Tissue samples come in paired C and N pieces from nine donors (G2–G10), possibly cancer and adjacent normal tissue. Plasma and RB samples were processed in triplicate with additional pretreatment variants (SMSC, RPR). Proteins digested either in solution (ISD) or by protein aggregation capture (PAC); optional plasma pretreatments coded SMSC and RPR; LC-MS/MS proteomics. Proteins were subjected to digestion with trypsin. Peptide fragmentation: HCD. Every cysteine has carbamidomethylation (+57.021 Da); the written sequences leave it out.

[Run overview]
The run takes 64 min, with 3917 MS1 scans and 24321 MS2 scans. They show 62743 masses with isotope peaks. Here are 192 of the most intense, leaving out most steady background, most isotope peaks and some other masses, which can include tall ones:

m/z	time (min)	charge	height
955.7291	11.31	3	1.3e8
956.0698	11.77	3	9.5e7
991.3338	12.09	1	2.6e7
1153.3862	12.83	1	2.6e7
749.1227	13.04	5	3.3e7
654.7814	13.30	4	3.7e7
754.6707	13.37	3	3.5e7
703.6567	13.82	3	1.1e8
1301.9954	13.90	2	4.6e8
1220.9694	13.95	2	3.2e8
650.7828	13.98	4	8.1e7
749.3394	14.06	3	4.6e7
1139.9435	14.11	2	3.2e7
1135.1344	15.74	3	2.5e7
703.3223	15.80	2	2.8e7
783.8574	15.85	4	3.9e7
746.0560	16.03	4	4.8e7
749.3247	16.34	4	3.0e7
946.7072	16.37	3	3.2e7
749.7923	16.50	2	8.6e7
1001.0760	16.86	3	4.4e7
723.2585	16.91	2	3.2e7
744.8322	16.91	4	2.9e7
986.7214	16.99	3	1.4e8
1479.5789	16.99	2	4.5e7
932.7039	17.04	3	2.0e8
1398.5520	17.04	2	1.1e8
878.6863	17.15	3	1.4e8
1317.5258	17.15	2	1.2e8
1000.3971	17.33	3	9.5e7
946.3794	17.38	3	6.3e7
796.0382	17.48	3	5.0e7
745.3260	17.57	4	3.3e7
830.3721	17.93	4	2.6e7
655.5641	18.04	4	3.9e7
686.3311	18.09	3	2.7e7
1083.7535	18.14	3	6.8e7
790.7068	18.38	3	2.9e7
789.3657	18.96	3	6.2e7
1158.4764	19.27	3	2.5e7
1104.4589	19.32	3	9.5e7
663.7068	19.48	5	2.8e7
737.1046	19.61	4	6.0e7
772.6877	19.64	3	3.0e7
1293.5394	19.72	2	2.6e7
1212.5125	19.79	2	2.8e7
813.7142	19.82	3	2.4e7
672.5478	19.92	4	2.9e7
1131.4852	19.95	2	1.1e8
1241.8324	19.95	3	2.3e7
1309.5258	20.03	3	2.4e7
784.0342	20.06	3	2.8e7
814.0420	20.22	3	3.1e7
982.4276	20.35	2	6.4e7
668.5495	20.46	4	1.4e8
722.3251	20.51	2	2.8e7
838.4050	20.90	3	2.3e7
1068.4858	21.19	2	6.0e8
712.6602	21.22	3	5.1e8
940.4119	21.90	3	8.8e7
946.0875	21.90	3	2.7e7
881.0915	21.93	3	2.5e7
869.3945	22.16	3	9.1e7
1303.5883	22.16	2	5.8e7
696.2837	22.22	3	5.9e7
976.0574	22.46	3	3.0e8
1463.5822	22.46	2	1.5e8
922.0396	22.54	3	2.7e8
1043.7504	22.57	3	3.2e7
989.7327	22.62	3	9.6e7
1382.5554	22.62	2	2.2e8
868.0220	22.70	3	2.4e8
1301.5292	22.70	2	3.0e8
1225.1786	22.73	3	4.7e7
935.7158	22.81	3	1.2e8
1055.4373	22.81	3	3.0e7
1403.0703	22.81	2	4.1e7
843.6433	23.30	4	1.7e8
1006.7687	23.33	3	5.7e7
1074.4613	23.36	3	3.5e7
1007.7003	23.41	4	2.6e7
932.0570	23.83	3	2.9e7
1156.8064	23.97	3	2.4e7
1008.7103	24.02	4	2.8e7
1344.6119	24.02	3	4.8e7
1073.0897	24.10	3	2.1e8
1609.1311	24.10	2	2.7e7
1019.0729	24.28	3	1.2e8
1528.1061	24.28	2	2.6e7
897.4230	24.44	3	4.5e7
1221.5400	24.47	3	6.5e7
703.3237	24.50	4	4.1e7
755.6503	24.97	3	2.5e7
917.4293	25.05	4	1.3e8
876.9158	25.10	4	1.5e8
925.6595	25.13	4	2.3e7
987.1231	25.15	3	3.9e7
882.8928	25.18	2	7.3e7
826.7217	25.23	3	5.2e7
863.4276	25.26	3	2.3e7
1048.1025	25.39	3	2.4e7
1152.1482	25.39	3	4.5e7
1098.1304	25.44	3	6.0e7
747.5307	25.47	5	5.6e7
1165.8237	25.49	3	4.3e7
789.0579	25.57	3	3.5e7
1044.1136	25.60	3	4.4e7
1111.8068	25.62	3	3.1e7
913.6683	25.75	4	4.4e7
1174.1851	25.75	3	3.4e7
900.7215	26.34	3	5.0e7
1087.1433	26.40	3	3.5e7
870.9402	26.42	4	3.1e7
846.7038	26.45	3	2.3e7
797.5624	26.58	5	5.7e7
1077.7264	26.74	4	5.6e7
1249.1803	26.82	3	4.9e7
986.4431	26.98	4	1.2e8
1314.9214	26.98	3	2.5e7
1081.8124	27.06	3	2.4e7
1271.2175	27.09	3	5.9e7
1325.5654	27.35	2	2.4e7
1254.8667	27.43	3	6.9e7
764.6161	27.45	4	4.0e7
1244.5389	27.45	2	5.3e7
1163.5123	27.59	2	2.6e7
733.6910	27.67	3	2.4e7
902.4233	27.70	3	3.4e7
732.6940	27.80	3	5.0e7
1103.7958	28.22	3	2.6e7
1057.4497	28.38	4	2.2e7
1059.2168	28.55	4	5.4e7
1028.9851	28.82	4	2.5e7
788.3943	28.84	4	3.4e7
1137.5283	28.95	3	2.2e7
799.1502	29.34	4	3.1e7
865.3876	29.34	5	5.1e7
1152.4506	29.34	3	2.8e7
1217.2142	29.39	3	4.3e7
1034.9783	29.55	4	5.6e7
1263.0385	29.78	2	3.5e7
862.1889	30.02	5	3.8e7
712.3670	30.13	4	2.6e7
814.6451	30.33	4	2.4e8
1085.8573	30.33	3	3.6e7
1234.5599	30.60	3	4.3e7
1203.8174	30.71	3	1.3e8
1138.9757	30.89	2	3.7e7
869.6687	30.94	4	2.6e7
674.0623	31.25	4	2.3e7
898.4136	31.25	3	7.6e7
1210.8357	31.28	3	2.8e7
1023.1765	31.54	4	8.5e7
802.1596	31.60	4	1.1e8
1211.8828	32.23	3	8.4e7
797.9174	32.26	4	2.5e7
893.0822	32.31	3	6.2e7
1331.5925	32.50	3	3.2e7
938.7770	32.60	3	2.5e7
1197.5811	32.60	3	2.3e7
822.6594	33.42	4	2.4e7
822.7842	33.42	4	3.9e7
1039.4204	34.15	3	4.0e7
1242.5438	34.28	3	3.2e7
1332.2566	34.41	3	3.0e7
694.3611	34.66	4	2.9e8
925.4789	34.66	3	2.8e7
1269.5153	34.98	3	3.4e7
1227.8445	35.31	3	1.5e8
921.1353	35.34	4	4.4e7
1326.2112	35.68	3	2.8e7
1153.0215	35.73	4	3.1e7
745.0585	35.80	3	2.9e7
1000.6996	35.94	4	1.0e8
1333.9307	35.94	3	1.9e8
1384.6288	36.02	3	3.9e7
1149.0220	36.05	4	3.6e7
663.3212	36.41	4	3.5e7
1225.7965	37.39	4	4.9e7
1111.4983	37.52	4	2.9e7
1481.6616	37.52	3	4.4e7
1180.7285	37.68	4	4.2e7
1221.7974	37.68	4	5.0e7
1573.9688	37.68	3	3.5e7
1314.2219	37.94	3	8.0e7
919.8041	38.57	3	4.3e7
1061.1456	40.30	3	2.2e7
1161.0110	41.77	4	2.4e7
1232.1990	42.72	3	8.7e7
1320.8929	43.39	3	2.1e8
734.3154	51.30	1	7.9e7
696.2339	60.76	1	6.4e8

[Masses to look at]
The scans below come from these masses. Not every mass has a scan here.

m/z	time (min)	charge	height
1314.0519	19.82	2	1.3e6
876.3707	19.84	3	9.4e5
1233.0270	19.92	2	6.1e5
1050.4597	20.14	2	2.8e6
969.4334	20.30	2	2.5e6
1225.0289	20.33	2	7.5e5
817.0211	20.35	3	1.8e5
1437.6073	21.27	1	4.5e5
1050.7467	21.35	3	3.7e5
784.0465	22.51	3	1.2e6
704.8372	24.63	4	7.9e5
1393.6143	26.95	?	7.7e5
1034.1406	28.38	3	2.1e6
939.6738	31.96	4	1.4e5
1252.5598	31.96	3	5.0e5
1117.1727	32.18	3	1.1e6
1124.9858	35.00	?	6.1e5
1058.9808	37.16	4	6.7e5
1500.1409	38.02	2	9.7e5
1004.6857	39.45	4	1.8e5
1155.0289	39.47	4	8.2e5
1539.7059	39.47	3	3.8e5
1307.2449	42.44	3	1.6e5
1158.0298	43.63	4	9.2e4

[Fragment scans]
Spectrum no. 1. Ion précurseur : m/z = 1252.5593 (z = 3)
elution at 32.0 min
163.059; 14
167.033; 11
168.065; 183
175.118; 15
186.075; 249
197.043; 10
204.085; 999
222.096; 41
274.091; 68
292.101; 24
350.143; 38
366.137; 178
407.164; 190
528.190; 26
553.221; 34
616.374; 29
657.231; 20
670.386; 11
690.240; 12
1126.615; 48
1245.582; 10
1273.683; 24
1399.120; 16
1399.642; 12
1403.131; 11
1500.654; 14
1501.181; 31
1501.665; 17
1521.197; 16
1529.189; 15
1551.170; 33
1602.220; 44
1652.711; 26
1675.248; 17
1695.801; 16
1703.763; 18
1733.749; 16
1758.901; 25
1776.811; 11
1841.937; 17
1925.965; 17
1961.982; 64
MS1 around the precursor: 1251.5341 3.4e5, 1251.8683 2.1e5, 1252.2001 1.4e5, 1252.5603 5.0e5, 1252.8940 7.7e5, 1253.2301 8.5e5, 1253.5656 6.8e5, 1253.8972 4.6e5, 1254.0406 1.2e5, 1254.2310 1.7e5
Ions assigned:
- y1, 175.118
- y5, 616.374
- y11, 1126.615
- y12, 1273.683
- HexNAc-2H2O, 168.065
- HexNAc-H2O, 186.075
- HexNAc, 204.085
- NeuAc-H2O, 274.091
- NeuAc, 292.101
- HexHexNAc, 366.137
- Hex2HexNAc, 528.190
- HexHexNAcNeuAc, 657.231
- Y0, 1758.901
- Y1, 1961.982
Sequences that fit:
1) N(+1995.73)GSGAVFPVAGADVQTLR selected as M+1 [90%]

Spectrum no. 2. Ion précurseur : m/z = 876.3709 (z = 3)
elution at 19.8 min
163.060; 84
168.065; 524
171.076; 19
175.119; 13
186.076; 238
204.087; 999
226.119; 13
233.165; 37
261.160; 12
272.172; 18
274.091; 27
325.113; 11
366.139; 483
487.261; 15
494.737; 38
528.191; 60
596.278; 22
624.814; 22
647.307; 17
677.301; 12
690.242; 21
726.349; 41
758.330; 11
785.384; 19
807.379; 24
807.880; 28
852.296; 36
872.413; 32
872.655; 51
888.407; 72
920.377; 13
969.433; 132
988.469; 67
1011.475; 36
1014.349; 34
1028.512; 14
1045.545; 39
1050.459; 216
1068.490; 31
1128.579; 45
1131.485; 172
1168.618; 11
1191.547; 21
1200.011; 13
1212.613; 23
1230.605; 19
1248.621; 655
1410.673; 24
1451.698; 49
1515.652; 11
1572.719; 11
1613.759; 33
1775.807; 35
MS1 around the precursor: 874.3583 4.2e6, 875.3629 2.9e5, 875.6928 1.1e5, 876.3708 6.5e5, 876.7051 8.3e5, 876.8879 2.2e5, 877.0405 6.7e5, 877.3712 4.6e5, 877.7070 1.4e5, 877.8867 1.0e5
Ions assigned:
- y1, 175.119
- y2, 272.172
- y5, 487.261
- y8, 785.384
- b2, 261.160
- a2, 233.165
- HexNAc-2H2O, 168.065
- HexNAc-H2O, 186.076
- HexNAc, 204.087
- HexHexNAc, 366.139
- Hex2HexNAc, 528.191
- Y1++, 624.814
- Y2++, 726.349
- Y3++, 807.379
- Y4++, 888.407
- Y5++, 969.433
- Y0, 1045.545
- Y1, 1248.621
- Y2, 1451.698
- Y3, 1613.759
- Y4, 1775.807
- Y3++ 13C, 807.880
Sequences that fit:
1) FLPSN(+1581.56)GSAPR [90%]

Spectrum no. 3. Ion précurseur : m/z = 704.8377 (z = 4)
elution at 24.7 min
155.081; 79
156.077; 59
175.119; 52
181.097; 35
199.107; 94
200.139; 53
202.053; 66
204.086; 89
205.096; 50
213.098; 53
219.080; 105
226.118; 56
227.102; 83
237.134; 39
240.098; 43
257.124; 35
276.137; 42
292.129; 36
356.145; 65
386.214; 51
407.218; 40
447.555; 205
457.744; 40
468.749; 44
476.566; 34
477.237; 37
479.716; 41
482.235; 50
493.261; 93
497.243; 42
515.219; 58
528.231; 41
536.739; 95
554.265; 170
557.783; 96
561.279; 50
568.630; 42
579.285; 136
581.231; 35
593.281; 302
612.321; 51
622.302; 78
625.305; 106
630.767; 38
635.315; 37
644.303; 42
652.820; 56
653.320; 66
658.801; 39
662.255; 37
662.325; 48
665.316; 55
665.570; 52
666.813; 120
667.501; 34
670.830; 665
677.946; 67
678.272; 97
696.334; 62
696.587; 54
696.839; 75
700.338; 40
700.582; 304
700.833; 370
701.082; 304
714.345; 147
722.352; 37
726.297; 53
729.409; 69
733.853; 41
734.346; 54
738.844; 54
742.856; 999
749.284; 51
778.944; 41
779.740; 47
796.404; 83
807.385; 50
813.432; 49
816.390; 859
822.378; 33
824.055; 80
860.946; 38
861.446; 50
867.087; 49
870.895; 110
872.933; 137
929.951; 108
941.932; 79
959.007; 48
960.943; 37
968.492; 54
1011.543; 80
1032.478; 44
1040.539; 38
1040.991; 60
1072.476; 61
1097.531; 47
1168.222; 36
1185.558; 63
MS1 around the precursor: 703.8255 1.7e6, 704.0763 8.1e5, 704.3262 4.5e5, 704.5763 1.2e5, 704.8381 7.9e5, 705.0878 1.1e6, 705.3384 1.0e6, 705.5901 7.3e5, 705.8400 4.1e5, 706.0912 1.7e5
Ions assigned:
- y1, 175.119
- y3, 386.214
- y7, 813.432
- y7++, 407.218
- y8++, 457.744
- y9++, 493.261
- y10++, 557.783
- y11++, 622.302
- y12++, 670.830
- y12+++, 447.555
- y13++, 714.345
- y13+++, 476.566
- y14++, 742.856
- y15++, 816.390
- y16++, 872.933
- y17++, 929.951
- y24+++, 824.055
- b2, 219.080
- b10++, 479.716
- b11, 1072.476
- b11++, 536.739
- b12, 1185.558
- b12++, 593.281
- b13++, 666.813
- b15++, 738.844
- y5-NH3, 612.321
- y7-NH3, 796.404
- y9-NH3, 968.492
- y10-NH3, 1097.531
- y14-H2O++, 733.853
- y14-NH3++, 734.346
- y15-H2O++, 807.385
- b2-CH4SO, 155.081
- b11-NH3++, 528.231
- prec-H2O++++, 700.338
- prec-NH3++++, 700.582
- int. TP-H2O, 181.097
- int. TP, 199.107
- int. FG, 205.096
- int. PE, 227.102
- int. M(+15.99)K, 276.137
- int. FGS, 292.129
- int. PEE, 356.145
- prec-NH3++++ 13C, 700.833
- prec-NH3++++ 13C2, 701.082
Sequences that fit:
1) AM(+15.99)KPPGGESSNLFGSPEEATPSSRPNR [99%]

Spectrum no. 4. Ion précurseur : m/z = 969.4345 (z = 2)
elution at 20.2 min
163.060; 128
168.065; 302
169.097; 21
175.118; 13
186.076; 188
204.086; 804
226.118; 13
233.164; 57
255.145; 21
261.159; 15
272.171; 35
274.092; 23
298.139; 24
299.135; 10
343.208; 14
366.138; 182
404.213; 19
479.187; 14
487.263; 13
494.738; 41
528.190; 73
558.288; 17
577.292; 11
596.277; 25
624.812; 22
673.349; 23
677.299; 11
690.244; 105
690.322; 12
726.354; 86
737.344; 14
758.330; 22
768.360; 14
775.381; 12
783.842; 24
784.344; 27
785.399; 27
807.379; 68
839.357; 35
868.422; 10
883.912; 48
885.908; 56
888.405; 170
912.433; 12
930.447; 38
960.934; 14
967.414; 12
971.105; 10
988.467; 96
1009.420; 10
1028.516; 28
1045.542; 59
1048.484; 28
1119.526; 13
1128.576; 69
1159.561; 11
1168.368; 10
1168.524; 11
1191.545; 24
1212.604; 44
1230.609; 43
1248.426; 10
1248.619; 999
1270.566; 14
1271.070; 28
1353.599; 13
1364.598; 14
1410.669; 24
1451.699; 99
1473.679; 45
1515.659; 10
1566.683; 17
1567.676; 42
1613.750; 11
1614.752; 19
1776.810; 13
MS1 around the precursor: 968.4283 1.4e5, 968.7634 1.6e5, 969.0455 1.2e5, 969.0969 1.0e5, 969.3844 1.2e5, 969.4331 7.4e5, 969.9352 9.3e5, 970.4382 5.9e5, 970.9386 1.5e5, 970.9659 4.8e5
Ions assigned:
- y1, 175.118
- y2, 272.171
- y3, 343.208
- y5, 487.263
- b2, 261.159
- y2-NH3, 255.145
- y8-NH3, 768.360
- a2, 233.164
- HexNAc-2H2O, 168.065
- HexNAc-H2O, 186.076
- HexNAc, 204.086
- HexHexNAc, 366.138
- Hex2HexNAc, 528.190
- Y1++, 624.812
- Y2++, 726.354
- Y3++, 807.379
- Y4++, 888.405
- Y0, 1045.542
- Y1, 1248.619
- Y2, 1451.699
- Y3, 1613.750
- int. AP, 169.097
- int. PSN, 299.135
- Y3 13C, 1614.752
Sequences that fit:
1) FLPSN(+892.32)GSAPR [90%]

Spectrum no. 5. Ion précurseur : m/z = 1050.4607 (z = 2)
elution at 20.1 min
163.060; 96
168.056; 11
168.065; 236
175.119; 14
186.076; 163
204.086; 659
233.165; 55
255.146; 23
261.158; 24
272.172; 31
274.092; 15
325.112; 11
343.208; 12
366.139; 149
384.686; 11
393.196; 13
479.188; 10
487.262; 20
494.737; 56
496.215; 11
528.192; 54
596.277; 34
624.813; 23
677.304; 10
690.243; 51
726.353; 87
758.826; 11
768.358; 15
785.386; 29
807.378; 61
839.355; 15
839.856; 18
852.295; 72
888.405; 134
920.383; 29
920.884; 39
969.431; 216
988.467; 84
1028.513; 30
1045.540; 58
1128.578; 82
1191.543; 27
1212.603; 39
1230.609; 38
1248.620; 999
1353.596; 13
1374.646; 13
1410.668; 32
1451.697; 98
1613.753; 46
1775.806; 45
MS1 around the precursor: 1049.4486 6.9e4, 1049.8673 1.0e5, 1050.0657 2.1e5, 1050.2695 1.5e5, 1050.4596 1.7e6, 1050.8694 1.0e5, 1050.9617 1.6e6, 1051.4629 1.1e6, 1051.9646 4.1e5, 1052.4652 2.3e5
Ions assigned:
- y1, 175.119
- y2, 272.172
- y3, 343.208
- y5, 487.262
- y8, 785.386
- y8++, 393.196
- b2, 261.158
- y2-NH3, 255.146
- y8-NH3, 768.358
- y8-NH3++, 384.686
- a2, 233.165
- HexNAc-2H2O, 168.065
- HexNAc-H2O, 186.076
- HexNAc, 204.086
- HexHexNAc, 366.139
- Hex2HexNAc, 528.192
- Y1++, 624.813
- Y2++, 726.353
- Y3++, 807.378
- Y4++, 888.405
- Y5++, 969.431
- Y0, 1045.540
- Y1, 1248.620
- Y2, 1451.697
- Y3, 1613.753
- Y4, 1775.806
Sequences that fit:
1) FLPSN(+1054.37)GSAPR [90%]

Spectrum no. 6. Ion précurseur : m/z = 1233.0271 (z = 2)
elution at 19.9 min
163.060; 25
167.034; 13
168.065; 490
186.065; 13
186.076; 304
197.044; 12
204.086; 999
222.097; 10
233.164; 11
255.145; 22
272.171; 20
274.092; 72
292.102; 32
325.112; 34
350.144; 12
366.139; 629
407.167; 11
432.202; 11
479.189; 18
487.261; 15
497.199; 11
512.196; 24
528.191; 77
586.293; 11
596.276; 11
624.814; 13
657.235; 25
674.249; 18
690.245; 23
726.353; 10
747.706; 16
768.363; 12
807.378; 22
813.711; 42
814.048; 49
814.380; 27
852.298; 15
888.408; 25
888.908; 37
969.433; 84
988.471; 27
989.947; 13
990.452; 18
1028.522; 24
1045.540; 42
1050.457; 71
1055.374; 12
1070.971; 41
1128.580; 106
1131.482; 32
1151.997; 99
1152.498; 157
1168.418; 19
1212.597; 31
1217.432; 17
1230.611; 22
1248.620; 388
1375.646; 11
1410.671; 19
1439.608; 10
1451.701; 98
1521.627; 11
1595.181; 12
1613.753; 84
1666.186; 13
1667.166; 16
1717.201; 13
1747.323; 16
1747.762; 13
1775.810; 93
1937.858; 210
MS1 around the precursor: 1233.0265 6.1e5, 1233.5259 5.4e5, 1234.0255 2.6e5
Ions assigned:
- y2, 272.171
- y5, 487.261
- y2-NH3, 255.145
- y8-NH3, 768.363
- a2, 233.164
- HexNAc-2H2O, 168.065
- HexNAc-H2O, 186.076
- HexNAc, 204.086
- HexHexNAc, 366.139
- Hex2HexNAc, 528.191
- Y1++, 624.814
- Y2++, 726.353
- Y3++, 807.378
- Y4++, 888.408
- Y5++, 969.433
- Y0, 1045.540
- Y1, 1248.620
- Y2, 1451.701
- Y3, 1613.753
- Y4, 1775.810
- Y5, 1937.858
- Y4++ 13C, 888.908
Sequences that fit:
1) FLPSNGSAPR carrying about 1420 Da of N-glycan of unsettled composition [90%]

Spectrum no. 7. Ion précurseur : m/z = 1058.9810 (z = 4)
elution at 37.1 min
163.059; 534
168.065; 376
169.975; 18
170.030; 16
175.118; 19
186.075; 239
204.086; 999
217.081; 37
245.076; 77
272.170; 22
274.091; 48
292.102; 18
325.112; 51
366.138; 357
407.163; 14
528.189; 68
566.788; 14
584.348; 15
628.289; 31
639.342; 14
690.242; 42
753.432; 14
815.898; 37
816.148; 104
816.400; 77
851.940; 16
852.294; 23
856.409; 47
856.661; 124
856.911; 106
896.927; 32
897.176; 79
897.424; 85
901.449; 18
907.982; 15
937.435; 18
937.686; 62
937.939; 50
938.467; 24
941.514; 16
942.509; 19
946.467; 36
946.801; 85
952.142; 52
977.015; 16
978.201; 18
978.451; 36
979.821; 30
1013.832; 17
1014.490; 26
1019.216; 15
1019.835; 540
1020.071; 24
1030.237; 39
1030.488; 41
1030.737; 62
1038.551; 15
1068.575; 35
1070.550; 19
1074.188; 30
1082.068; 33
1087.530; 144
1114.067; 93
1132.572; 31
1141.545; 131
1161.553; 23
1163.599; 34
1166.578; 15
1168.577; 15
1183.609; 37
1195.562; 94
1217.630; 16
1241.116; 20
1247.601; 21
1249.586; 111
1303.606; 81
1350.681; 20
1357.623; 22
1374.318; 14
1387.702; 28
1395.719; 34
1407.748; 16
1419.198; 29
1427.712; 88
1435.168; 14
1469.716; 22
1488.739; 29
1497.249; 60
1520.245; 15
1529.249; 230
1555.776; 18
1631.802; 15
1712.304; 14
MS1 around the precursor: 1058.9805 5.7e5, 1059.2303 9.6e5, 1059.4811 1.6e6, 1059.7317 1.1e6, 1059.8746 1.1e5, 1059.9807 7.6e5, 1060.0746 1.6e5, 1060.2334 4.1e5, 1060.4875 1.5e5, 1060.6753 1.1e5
Ions assigned:
- y1, 175.118
- y2, 272.170
- y7, 946.467
- y9, 1132.572
- y9++, 566.788
- y10, 1247.601
- y15++, 907.982
- y18++, 1070.550
- y19++, 1114.067
- y20++, 1163.599
- b2, 245.076
- b6, 628.289
- y6-CH4SO, 753.432
- y9-CH4SO, 1068.575
- y18-CH4SO++, 1038.551
- y19-CH4SO++, 1082.068
- b17-NH3++, 896.927
- a2, 217.081
- HexNAc-2H2O, 168.065
- HexNAc-H2O, 186.075
- HexNAc, 204.086
- HexHexNAc, 366.138
- Hex2HexNAc, 528.189
- Y2++++, 815.898
- Y3++++, 856.409
- Y5++++, 937.435
- Y0+++, 952.142
- Y1+++, 1019.835
- Y2+++, 1087.530
- Y3+++, 1141.545
- Y4+++, 1195.562
- Y0++, 1427.712
- Y1++, 1529.249
- Y2++++ 13C, 816.148
- Y2++++ 13C2, 816.400
- Y3++++ 13C, 856.661
- Y3++++ 13C2, 856.911
- Y5++++ 13C, 937.686
- Y5++++ 13C2, 937.939
Sequences that fit:
1) DEIGNVSTSHLLILDDSVEM(+15.99)EIRPR with an N-glycan of about 1378 Da, composition not settled [90%]

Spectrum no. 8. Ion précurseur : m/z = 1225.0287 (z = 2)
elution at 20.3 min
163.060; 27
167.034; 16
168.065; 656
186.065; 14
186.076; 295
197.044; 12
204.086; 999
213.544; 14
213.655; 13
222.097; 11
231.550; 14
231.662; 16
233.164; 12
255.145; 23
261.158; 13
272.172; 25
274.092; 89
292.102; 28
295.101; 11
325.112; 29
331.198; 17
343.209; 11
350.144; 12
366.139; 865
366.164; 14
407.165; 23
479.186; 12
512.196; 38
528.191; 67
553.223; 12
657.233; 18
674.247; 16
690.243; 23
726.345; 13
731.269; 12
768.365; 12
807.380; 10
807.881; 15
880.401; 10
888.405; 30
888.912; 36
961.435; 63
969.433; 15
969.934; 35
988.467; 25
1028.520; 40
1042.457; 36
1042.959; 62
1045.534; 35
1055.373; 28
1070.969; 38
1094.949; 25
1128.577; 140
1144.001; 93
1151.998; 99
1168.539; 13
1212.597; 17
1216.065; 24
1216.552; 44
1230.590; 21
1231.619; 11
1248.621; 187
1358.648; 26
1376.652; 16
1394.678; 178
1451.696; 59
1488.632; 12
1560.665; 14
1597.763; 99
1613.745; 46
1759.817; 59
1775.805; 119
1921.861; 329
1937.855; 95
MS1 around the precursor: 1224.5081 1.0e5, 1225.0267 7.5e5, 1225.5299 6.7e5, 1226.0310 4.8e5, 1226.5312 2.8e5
Ions assigned:
- y2, 272.172
- y3, 343.209
- b2, 261.158
- y2-NH3, 255.145
- y8-NH3, 768.365
- a2, 233.164
- HexNAc-2H2O, 168.065
- HexNAc-H2O, 186.076
- HexNAc, 204.086
- HexHexNAc, 366.139
- HexHexNAcFuc, 512.196
- Hex2HexNAc, 528.191
- Y2++, 726.345
- Y3++, 807.380
- Y4++, 888.405
- Y5++, 969.433
- Y0, 1045.534
- Y1, 1248.621
- Y1+Fuc, 1394.678
- Y2, 1451.696
- Y2+Fuc, 1597.763
- Y3, 1613.745
- Y4, 1775.805
- Y5, 1937.855
- Y3++ 13C, 807.881
- Y4++ 13C, 888.912
- Y5++ 13C, 969.934
Sequences that fit:
1) FLPSNGSAPR plus an N-glycan near 1404 Da; its composition is open [90%]

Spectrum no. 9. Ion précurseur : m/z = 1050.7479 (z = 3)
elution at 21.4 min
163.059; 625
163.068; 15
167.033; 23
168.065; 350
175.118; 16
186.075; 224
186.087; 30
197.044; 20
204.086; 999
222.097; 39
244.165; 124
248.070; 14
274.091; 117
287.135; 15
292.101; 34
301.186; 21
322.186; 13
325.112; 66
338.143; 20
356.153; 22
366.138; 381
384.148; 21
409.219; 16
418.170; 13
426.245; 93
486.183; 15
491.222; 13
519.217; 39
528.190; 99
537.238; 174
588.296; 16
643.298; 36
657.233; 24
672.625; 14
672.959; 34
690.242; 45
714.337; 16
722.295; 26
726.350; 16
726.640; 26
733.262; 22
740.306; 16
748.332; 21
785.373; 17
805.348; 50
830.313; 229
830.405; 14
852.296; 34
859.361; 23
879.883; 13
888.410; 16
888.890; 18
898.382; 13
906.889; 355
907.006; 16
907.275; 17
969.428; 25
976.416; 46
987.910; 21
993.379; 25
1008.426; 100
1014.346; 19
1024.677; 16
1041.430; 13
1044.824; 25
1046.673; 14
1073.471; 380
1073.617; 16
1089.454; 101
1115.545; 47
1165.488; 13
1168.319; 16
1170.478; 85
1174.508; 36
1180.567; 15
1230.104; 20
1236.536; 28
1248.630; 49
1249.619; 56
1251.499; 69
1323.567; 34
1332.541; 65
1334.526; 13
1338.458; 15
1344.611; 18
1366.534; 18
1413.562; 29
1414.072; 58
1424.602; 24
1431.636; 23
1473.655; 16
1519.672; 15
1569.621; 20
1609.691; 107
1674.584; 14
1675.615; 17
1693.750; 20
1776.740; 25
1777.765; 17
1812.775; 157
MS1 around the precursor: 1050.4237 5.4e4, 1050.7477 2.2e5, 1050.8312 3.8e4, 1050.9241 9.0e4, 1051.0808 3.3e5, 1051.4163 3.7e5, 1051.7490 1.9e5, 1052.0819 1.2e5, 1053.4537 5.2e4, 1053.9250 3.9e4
Ions assigned:
- y2, 244.165
- y5, 588.296
- y6, 748.332
- y8, 976.416
- y9, 1073.471
- y10, 1236.536
- y11, 1323.567
- y12, 1424.602
- b2, 186.087
- b3, 287.135
- b11, 1251.499
- b12, 1366.534
- b4-H2O, 356.153
- b5-H2O, 519.217
- HexNAc-2H2O, 168.065
- HexNAc-H2O, 186.075
- HexNAc, 204.086
- HexHexNAc, 366.138
- Hex2HexNAc, 528.190
- Y2+++, 672.625
- Y3+++, 726.640
- Y0++, 805.348
- Y1++, 906.889
- Y2++, 1008.426
- Y3++, 1089.454
- Y4++, 1170.478
- Y0, 1609.691
- Y1, 1812.775
- int. PPMC, 486.183
- int. PMCTQD, 733.262
Sequences that fit:
1) NATSYPPMCTQDPK with an N-glycan of about 1541 Da, composition not settled [90%]

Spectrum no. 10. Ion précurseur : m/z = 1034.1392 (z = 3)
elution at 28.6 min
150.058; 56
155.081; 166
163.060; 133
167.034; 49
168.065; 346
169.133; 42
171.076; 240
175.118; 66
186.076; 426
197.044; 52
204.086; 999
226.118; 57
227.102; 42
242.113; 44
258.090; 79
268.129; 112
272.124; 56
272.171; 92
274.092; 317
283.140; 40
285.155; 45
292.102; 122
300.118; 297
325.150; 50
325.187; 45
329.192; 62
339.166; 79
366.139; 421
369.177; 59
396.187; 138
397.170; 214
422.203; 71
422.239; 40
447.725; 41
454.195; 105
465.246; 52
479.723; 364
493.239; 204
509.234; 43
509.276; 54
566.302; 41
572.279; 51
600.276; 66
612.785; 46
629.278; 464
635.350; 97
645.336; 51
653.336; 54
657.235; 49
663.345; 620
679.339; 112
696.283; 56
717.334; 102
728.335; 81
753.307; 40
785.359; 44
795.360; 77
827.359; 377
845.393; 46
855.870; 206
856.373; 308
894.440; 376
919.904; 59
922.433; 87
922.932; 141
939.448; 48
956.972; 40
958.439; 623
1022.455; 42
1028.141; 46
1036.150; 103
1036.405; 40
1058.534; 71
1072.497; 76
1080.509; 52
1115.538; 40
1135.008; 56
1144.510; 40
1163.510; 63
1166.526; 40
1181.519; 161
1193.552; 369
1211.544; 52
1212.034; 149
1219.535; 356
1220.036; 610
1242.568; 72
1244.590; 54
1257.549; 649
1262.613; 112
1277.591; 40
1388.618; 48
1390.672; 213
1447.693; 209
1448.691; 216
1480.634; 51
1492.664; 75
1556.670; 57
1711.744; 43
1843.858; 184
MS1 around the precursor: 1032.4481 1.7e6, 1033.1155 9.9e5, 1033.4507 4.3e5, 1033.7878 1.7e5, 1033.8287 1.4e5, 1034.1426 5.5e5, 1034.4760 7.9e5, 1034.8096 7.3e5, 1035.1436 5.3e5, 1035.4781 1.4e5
Ions assigned:
- y1, 175.118
- y2, 272.171
- y3, 329.192
- y7, 717.334
- y9, 845.393
- y10, 958.439
- y10++, 479.723
- y12, 1144.510
- y13, 1257.549
- y13++, 629.278
- y16, 1556.670
- y17++, 827.359
- y18++, 855.870
- y19++, 919.904
- y25++, 1219.535
- y29++, 1388.618
- b4, 325.187
- b5, 422.239
- b8, 663.345
- b12, 1058.534
- b13, 1115.538
- b14, 1262.613
- b15, 1390.672
- b16, 1447.693
- b20, 1843.858
- y6-CH4SO, 566.302
- y7-CH4SO, 653.336
- y10-CH4SO, 894.440
- y10-CH4SO++, 447.725
- y12-CH4SO, 1080.509
- y13-CH4SO, 1193.552
- y16-CH4SO, 1492.664
- y17-CH4SO++, 795.360
- b8-H2O, 645.336
- a8, 635.350
- prec-H2O+++, 1028.141
- int. P(+15.99)GA, 242.113
- int. GPP(+15.99), 268.129
- int. GPQ, 283.140
- int. P(+15.99)GE, 300.118
- int. GPP(+15.99)G, 325.150
- int. PP(+15.99)GA, 339.166
- int. P(+15.99)GPQ, 396.187
- int. PP(+15.99)GE, 397.170
- int. PGPP(+15.99)G, 422.203
- int. PGPP(+15.99)GA, 493.239
- int. PP(+15.99)GAP(+15.99)G, 509.234
- int. P(+15.99)GPQGF, 600.276
- y18++ 13C, 856.373
- y25++ 13C, 1220.036
- b16 13C, 1448.691
Sequences that fit:
1) GLPGPP(+15.99)GAP(+15.99)GPQGFQGPP(+15.99)GEP(+15.99)GEP(+15.99)GASGPM(+15.99)GPR [55%]
2) GLPGPP(+15.99)GAP(+15.99)GPQGFQGPP(+15.99)GEP(+15.99)GEP(+15.99)GASGP(+15.99)MGPR [15%]

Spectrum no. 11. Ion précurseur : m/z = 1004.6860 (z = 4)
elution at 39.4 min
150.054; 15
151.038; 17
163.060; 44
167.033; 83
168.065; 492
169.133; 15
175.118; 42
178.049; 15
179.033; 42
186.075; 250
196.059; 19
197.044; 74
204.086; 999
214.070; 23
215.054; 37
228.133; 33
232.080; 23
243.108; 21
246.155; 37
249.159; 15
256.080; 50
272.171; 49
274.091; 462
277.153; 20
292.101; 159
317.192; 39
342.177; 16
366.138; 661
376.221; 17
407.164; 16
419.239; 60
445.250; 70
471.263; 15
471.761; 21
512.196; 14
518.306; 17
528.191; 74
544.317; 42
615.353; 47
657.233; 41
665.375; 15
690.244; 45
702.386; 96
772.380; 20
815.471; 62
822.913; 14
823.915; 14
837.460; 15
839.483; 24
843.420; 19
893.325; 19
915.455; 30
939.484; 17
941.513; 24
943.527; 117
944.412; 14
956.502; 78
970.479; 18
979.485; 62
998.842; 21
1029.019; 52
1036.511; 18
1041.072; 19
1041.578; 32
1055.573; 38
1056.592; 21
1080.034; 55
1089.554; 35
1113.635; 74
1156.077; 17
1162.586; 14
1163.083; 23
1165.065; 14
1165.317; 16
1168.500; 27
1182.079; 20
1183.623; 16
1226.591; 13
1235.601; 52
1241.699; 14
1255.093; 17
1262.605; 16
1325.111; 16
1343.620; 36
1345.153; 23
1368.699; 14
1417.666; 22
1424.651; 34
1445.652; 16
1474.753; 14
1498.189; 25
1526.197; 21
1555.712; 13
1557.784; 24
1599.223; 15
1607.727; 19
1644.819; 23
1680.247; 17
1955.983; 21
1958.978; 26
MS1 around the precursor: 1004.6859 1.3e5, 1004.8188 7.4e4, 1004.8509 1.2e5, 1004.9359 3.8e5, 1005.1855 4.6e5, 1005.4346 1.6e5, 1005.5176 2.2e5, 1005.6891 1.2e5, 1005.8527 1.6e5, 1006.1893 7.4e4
Ions assigned:
- y1, 175.118
- y2, 272.171
- y3, 419.239
- y4, 518.306
- y5, 665.375
- y7, 837.460
- b2, 277.153
- b3, 376.221
- a2, 249.159
- HexNAc-2H2O, 168.065
- HexNAc-H2O, 186.075
- HexNAc, 204.086
- NeuAc-H2O, 274.091
- NeuAc, 292.101
- HexHexNAc, 366.138
- HexHexNAcFuc, 512.196
- Hex2HexNAc, 528.191
- HexHexNAcNeuAc, 657.233
- Y1++, 1080.034
- Y3++, 1262.605
- Y4++, 1343.620
- Y5++, 1424.651
- Y0, 1955.983
- int. QN, 243.108
Sequences that fit:
1) IYVLDGTQN(+2059.73)DTAFVFPR [90%]

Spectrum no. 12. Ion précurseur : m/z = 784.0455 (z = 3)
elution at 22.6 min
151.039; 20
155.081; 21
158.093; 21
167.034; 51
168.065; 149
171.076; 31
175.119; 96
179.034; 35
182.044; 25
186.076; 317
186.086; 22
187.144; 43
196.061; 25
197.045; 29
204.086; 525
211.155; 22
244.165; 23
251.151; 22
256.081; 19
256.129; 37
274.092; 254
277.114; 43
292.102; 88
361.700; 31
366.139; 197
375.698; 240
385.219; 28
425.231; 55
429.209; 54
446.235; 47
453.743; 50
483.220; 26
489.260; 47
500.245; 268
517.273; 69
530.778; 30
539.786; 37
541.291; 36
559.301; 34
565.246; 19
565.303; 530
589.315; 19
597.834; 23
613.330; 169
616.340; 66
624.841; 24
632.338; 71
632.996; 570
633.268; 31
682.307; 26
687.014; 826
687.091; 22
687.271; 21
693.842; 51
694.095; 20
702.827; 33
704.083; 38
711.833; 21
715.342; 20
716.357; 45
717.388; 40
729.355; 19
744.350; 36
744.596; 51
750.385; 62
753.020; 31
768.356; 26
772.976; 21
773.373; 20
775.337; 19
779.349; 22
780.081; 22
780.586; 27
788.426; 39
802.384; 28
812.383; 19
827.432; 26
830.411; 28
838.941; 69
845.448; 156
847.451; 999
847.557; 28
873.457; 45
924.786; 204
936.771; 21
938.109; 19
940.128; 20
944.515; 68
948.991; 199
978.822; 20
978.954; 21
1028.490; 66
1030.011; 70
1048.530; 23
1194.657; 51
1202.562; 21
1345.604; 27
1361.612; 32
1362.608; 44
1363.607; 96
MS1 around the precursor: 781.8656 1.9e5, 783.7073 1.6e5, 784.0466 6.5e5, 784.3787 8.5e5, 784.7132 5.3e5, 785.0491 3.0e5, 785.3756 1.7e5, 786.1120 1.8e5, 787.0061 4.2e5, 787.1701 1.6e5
Ions assigned:
- y1, 175.119
- y4, 446.235
- y5, 517.273
- y6, 616.340
- y7, 717.388
- y8, 788.426
- y9, 845.448
- y10, 944.515
- y11++, 541.291
- y12, 1194.657
- y12++, 597.834
- b3, 385.219
- b4, 500.245
- b5, 613.330
- b6, 750.385
- b6++, 375.698
- b7++, 425.231
- b8++, 453.743
- b9++, 489.260
- b10++, 539.786
- b11++, 589.315
- b12++, 624.841
- y1-NH3, 158.093
- y4-NH3, 429.209
- y9-H2O, 827.432
- b4-NH3, 483.220
- b10-H2O++, 530.778
- HexNAc-2H2O, 168.065
- HexNAc-H2O, 186.076
- HexNAc, 204.086
- NeuAc-H2O, 274.092
- NeuAc, 292.102
- HexHexNAc, 366.139
- Y0+++, 565.303
- Y1+++, 632.996
- Y0++, 847.451
- Y1++, 948.991
- int. LH, 251.151
- int. APS, 256.129
Sequences that fit:
1) RVEDLHVGATVAPSSR + O-linked sugar of composition HexNAc1Hex1NeuAc1 (+656.228 Da) (site open) [90%]

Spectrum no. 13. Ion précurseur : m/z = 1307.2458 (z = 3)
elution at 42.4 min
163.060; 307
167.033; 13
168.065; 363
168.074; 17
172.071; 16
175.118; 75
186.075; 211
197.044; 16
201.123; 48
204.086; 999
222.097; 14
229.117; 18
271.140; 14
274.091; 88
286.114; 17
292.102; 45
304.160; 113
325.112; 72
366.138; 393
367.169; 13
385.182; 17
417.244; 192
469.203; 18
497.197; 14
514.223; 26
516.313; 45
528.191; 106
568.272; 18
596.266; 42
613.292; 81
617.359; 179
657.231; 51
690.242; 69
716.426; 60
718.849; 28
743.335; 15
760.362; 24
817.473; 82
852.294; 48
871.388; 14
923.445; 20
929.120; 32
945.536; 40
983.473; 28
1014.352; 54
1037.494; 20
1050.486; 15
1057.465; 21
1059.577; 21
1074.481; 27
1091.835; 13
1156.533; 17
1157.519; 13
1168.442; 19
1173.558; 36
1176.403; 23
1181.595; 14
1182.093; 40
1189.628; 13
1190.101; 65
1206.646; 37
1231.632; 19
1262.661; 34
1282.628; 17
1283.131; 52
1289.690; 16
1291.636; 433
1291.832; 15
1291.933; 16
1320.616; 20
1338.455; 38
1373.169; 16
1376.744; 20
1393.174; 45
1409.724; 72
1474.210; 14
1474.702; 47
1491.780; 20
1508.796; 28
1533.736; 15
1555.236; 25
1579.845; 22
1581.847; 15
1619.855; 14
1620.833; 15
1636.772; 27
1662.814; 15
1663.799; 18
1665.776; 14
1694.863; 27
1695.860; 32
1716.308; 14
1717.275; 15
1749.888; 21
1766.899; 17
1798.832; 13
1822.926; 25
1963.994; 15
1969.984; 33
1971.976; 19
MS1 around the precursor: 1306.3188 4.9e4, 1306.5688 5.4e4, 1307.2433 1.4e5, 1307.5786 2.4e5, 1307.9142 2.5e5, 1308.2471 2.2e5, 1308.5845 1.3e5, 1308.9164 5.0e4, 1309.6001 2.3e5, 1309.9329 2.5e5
Ions assigned:
- y1, 175.118
- y2, 304.160
- y3, 417.244
- y4, 516.313
- y5, 617.359
- y6, 716.426
- y7, 817.473
- y8, 945.536
- y9, 1059.577
- y10, 1206.646
- y12, 1376.744
- y13, 1491.780
- y15, 1766.899
- b2, 229.117
- b5, 514.223
- b6, 613.292
- b7, 760.362
- b10, 1074.481
- b11, 1173.558
- b12, 1320.616
- y15-NH3, 1749.888
- b5-NH3, 497.197
- b6-NH3, 596.266
- b7-NH3, 743.335
- b8-NH3, 871.388
- b10-NH3, 1057.465
- b11-NH3, 1156.533
- a2, 201.123
- HexNAc-2H2O, 168.065
- HexNAc-H2O, 186.075
- HexNAc, 204.086
- HexHexNAc, 366.138
- Hex2HexNAc, 528.191
- Y2+++, 929.120
- Y0++, 1190.101
- Y1++, 1291.636
- Y2++, 1393.174
- Y3++, 1474.210
- Y4++, 1555.236
- int. NG, 172.071
- int. GNV, 271.140
- int. NGN, 286.114
- int. NGNV, 385.182
- Y3++ 13C, 1474.702
Sequences that fit:
1) DLNGNVFQDAVFNQTVTVIER, glycosylated (about 1541 Da of glycan, composition uncertain) [90%]

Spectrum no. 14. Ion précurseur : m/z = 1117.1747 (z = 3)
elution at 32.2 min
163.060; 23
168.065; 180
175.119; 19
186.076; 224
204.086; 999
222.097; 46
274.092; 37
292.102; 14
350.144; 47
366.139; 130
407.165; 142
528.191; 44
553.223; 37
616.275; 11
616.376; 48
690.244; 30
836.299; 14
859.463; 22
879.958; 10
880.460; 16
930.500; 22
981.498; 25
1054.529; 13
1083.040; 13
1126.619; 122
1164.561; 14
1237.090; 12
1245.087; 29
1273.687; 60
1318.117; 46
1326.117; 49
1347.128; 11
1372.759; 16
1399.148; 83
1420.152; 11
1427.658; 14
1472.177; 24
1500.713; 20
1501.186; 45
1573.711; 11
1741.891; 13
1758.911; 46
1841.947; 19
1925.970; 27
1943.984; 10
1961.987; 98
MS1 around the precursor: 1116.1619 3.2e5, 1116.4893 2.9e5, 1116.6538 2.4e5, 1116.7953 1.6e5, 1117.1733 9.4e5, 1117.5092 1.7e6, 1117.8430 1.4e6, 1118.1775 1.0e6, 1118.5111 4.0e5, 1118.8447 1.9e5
Ions assigned:
- y1, 175.119
- y5, 616.376
- y8, 859.463
- y9, 930.500
- y11, 1126.619
- y12, 1273.687
- y13, 1372.759
- b7-NH3, 616.275
- HexNAc-2H2O, 168.065
- HexNAc-H2O, 186.076
- HexNAc, 204.086
- HexHexNAc, 366.139
- Hex2HexNAc, 528.191
- Y0++, 879.958
- Y1++, 981.498
- Y1+Fuc++, 1054.529
- Y2++, 1083.040
- Y4++, 1245.087
- Y5++, 1326.117
- Y0, 1758.911
- Y1, 1961.987
- Y0++ 13C, 880.460
Sequences that fit:
1) NGSGAVFPVAGADVQTLR with an N-glycan of about 1591 Da, composition not settled [90%]

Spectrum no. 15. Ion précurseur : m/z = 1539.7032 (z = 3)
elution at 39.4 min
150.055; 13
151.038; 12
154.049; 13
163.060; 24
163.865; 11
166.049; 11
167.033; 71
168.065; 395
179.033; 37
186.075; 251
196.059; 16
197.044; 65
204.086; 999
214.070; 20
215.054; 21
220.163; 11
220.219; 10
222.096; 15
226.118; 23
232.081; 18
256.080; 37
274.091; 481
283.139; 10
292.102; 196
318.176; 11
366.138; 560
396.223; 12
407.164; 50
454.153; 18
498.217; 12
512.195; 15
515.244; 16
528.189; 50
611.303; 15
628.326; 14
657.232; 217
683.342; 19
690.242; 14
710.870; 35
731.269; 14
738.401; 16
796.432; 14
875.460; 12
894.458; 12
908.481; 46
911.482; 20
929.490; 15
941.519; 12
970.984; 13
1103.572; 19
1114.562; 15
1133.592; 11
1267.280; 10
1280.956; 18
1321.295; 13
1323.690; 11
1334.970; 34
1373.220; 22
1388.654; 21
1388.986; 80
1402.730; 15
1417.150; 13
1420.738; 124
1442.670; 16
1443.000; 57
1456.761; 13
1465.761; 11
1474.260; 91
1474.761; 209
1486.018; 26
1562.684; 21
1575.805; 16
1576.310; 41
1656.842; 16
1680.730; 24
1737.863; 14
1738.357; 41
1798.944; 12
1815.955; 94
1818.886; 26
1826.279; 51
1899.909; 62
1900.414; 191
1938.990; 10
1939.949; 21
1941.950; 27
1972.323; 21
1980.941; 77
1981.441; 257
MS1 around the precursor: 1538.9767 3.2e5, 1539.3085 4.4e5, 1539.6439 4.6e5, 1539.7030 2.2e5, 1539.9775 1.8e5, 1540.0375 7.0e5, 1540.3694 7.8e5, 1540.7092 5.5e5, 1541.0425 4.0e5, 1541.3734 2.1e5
Ions assigned:
- y3, 318.176
- y6, 683.342
- y7, 796.432
- y12, 1323.690
- y13, 1420.738
- y13++, 710.870
- y17, 1815.955
- y17++, 908.481
- b5, 515.244
- b6, 628.326
- b9, 929.490
- y13-H2O, 1402.730
- b5-NH3, 498.217
- b6-NH3, 611.303
- b9-H2O, 911.482
- HexNAc-2H2O, 168.065
- HexNAc-H2O, 186.075
- HexNAc, 204.086
- NeuAc-H2O, 274.091
- NeuAc, 292.102
- HexHexNAc, 366.138
- Hex2HexNAc, 528.189
- HexHexNAcNeuAc, 657.232
- Y1++, 1474.260
- Y2++, 1575.805
- Y4++, 1737.863
- Y5++, 1818.886
- int. PQ, 226.118
- int. PQG, 283.139
- int. IPQG, 396.223
- Y1++ 13C, 1474.761
- Y2++ 13C, 1576.310
- Y4++ 13C, 1738.357
Sequences that fit:
1) IADTNITSIPQGLPPSLTELHLDGNK carrying about 1873 Da of N-glycan of unsettled composition [90%]

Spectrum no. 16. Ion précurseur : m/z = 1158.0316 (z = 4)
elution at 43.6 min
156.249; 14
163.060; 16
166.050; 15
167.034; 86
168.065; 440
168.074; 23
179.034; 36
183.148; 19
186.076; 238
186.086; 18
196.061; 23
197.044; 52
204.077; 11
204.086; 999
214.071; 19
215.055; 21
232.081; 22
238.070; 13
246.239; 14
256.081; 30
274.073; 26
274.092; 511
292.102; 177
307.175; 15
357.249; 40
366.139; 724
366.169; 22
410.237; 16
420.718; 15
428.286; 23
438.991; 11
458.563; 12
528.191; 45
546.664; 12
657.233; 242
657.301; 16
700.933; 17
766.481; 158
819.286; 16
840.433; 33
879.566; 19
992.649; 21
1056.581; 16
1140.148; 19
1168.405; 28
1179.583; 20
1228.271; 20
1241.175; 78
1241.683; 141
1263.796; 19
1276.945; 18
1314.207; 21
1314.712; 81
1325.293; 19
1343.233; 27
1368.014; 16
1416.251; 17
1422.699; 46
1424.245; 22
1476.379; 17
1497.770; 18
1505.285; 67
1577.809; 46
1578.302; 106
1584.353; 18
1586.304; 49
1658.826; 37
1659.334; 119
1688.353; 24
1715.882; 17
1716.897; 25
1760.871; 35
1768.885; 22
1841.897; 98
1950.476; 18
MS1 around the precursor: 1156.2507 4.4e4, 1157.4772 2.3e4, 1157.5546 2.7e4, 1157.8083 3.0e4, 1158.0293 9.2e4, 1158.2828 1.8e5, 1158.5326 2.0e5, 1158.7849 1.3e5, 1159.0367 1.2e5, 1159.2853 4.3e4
Ions assigned:
- y3, 357.249
- y4, 428.286
- y7, 766.481
- y8, 879.566
- y9, 992.649
- y12, 1263.796
- HexNAc-2H2O, 168.065
- HexNAc-H2O, 186.076
- HexNAc, 204.086
- NeuAc-H2O, 274.092
- NeuAc, 292.102
- HexHexNAc, 366.139
- Hex2HexNAc, 528.191
- HexHexNAcNeuAc, 657.233
- Y1++, 1241.175
- Y1+Fuc++, 1314.207
- int. PLQA, 410.237
- Y1++ 13C, 1241.683
Sequences that fit:
1) IYSN(+2350.83)HSALESLALIPLQAPLK [90%]

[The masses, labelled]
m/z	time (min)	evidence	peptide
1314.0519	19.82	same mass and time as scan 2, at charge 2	FLPSN(+1581.56)GSAPR
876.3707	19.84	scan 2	FLPSN(+1581.56)GSAPR
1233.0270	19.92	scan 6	FLPSNGSAPR with an N-glycan of about 1420 Da, composition not settled
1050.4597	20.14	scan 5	FLPSN(+1054.37)GSAPR
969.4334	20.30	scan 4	FLPSN(+892.32)GSAPR
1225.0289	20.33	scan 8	FLPSNGSAPR plus an N-glycan near 1404 Da; its composition is open
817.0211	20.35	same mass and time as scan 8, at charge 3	FLPSNGSAPR with an N-glycan of about 1404 Da, composition not settled
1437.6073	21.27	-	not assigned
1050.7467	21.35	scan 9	NATSYPPMCTQDPK plus an N-glycan near 1541 Da; its composition is open
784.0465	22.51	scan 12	RVEDLHVGATVAPSSR with O-linked sugar of composition HexNAc1Hex1NeuAc1 (+656.228 Da); the site is not settled
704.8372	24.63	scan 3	AM(+15.99)KPPGGESSNLFGSPEEATPSSRPNR
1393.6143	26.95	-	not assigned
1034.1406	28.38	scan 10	GLPGPP(+15.99)GAP(+15.99)GPQGFQGPP(+15.99)GEP(+15.99)GEP(+15.99)GASGPM(+15.99)GPR (uncertain)
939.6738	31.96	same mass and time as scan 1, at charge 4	N(+1995.73)GSGAVFPVAGADVQTLR selected as M+1
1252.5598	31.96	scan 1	N(+1995.73)GSGAVFPVAGADVQTLR selected as M+1
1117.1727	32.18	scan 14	NGSGAVFPVAGADVQTLR with an N-glycan of about 1591 Da, composition not settled
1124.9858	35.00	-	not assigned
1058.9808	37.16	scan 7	DEIGNVSTSHLLILDDSVEM(+15.99)EIRPR carrying about 1378 Da of N-glycan of unsettled composition
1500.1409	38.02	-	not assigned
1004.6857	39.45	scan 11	IYVLDGTQN(+2059.73)DTAFVFPR
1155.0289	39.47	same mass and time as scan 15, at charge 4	IADTNITSIPQGLPPSLTELHLDGNK with an N-glycan of about 1873 Da, composition not settled
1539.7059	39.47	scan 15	IADTNITSIPQGLPPSLTELHLDGNK with an N-glycan of about 1873 Da, composition not settled
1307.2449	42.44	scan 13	DLNGNVFQDAVFNQTVTVIER plus an N-glycan near 1541 Da; its composition is open
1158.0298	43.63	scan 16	IYSN(+2350.83)HSALESLALIPLQAPLK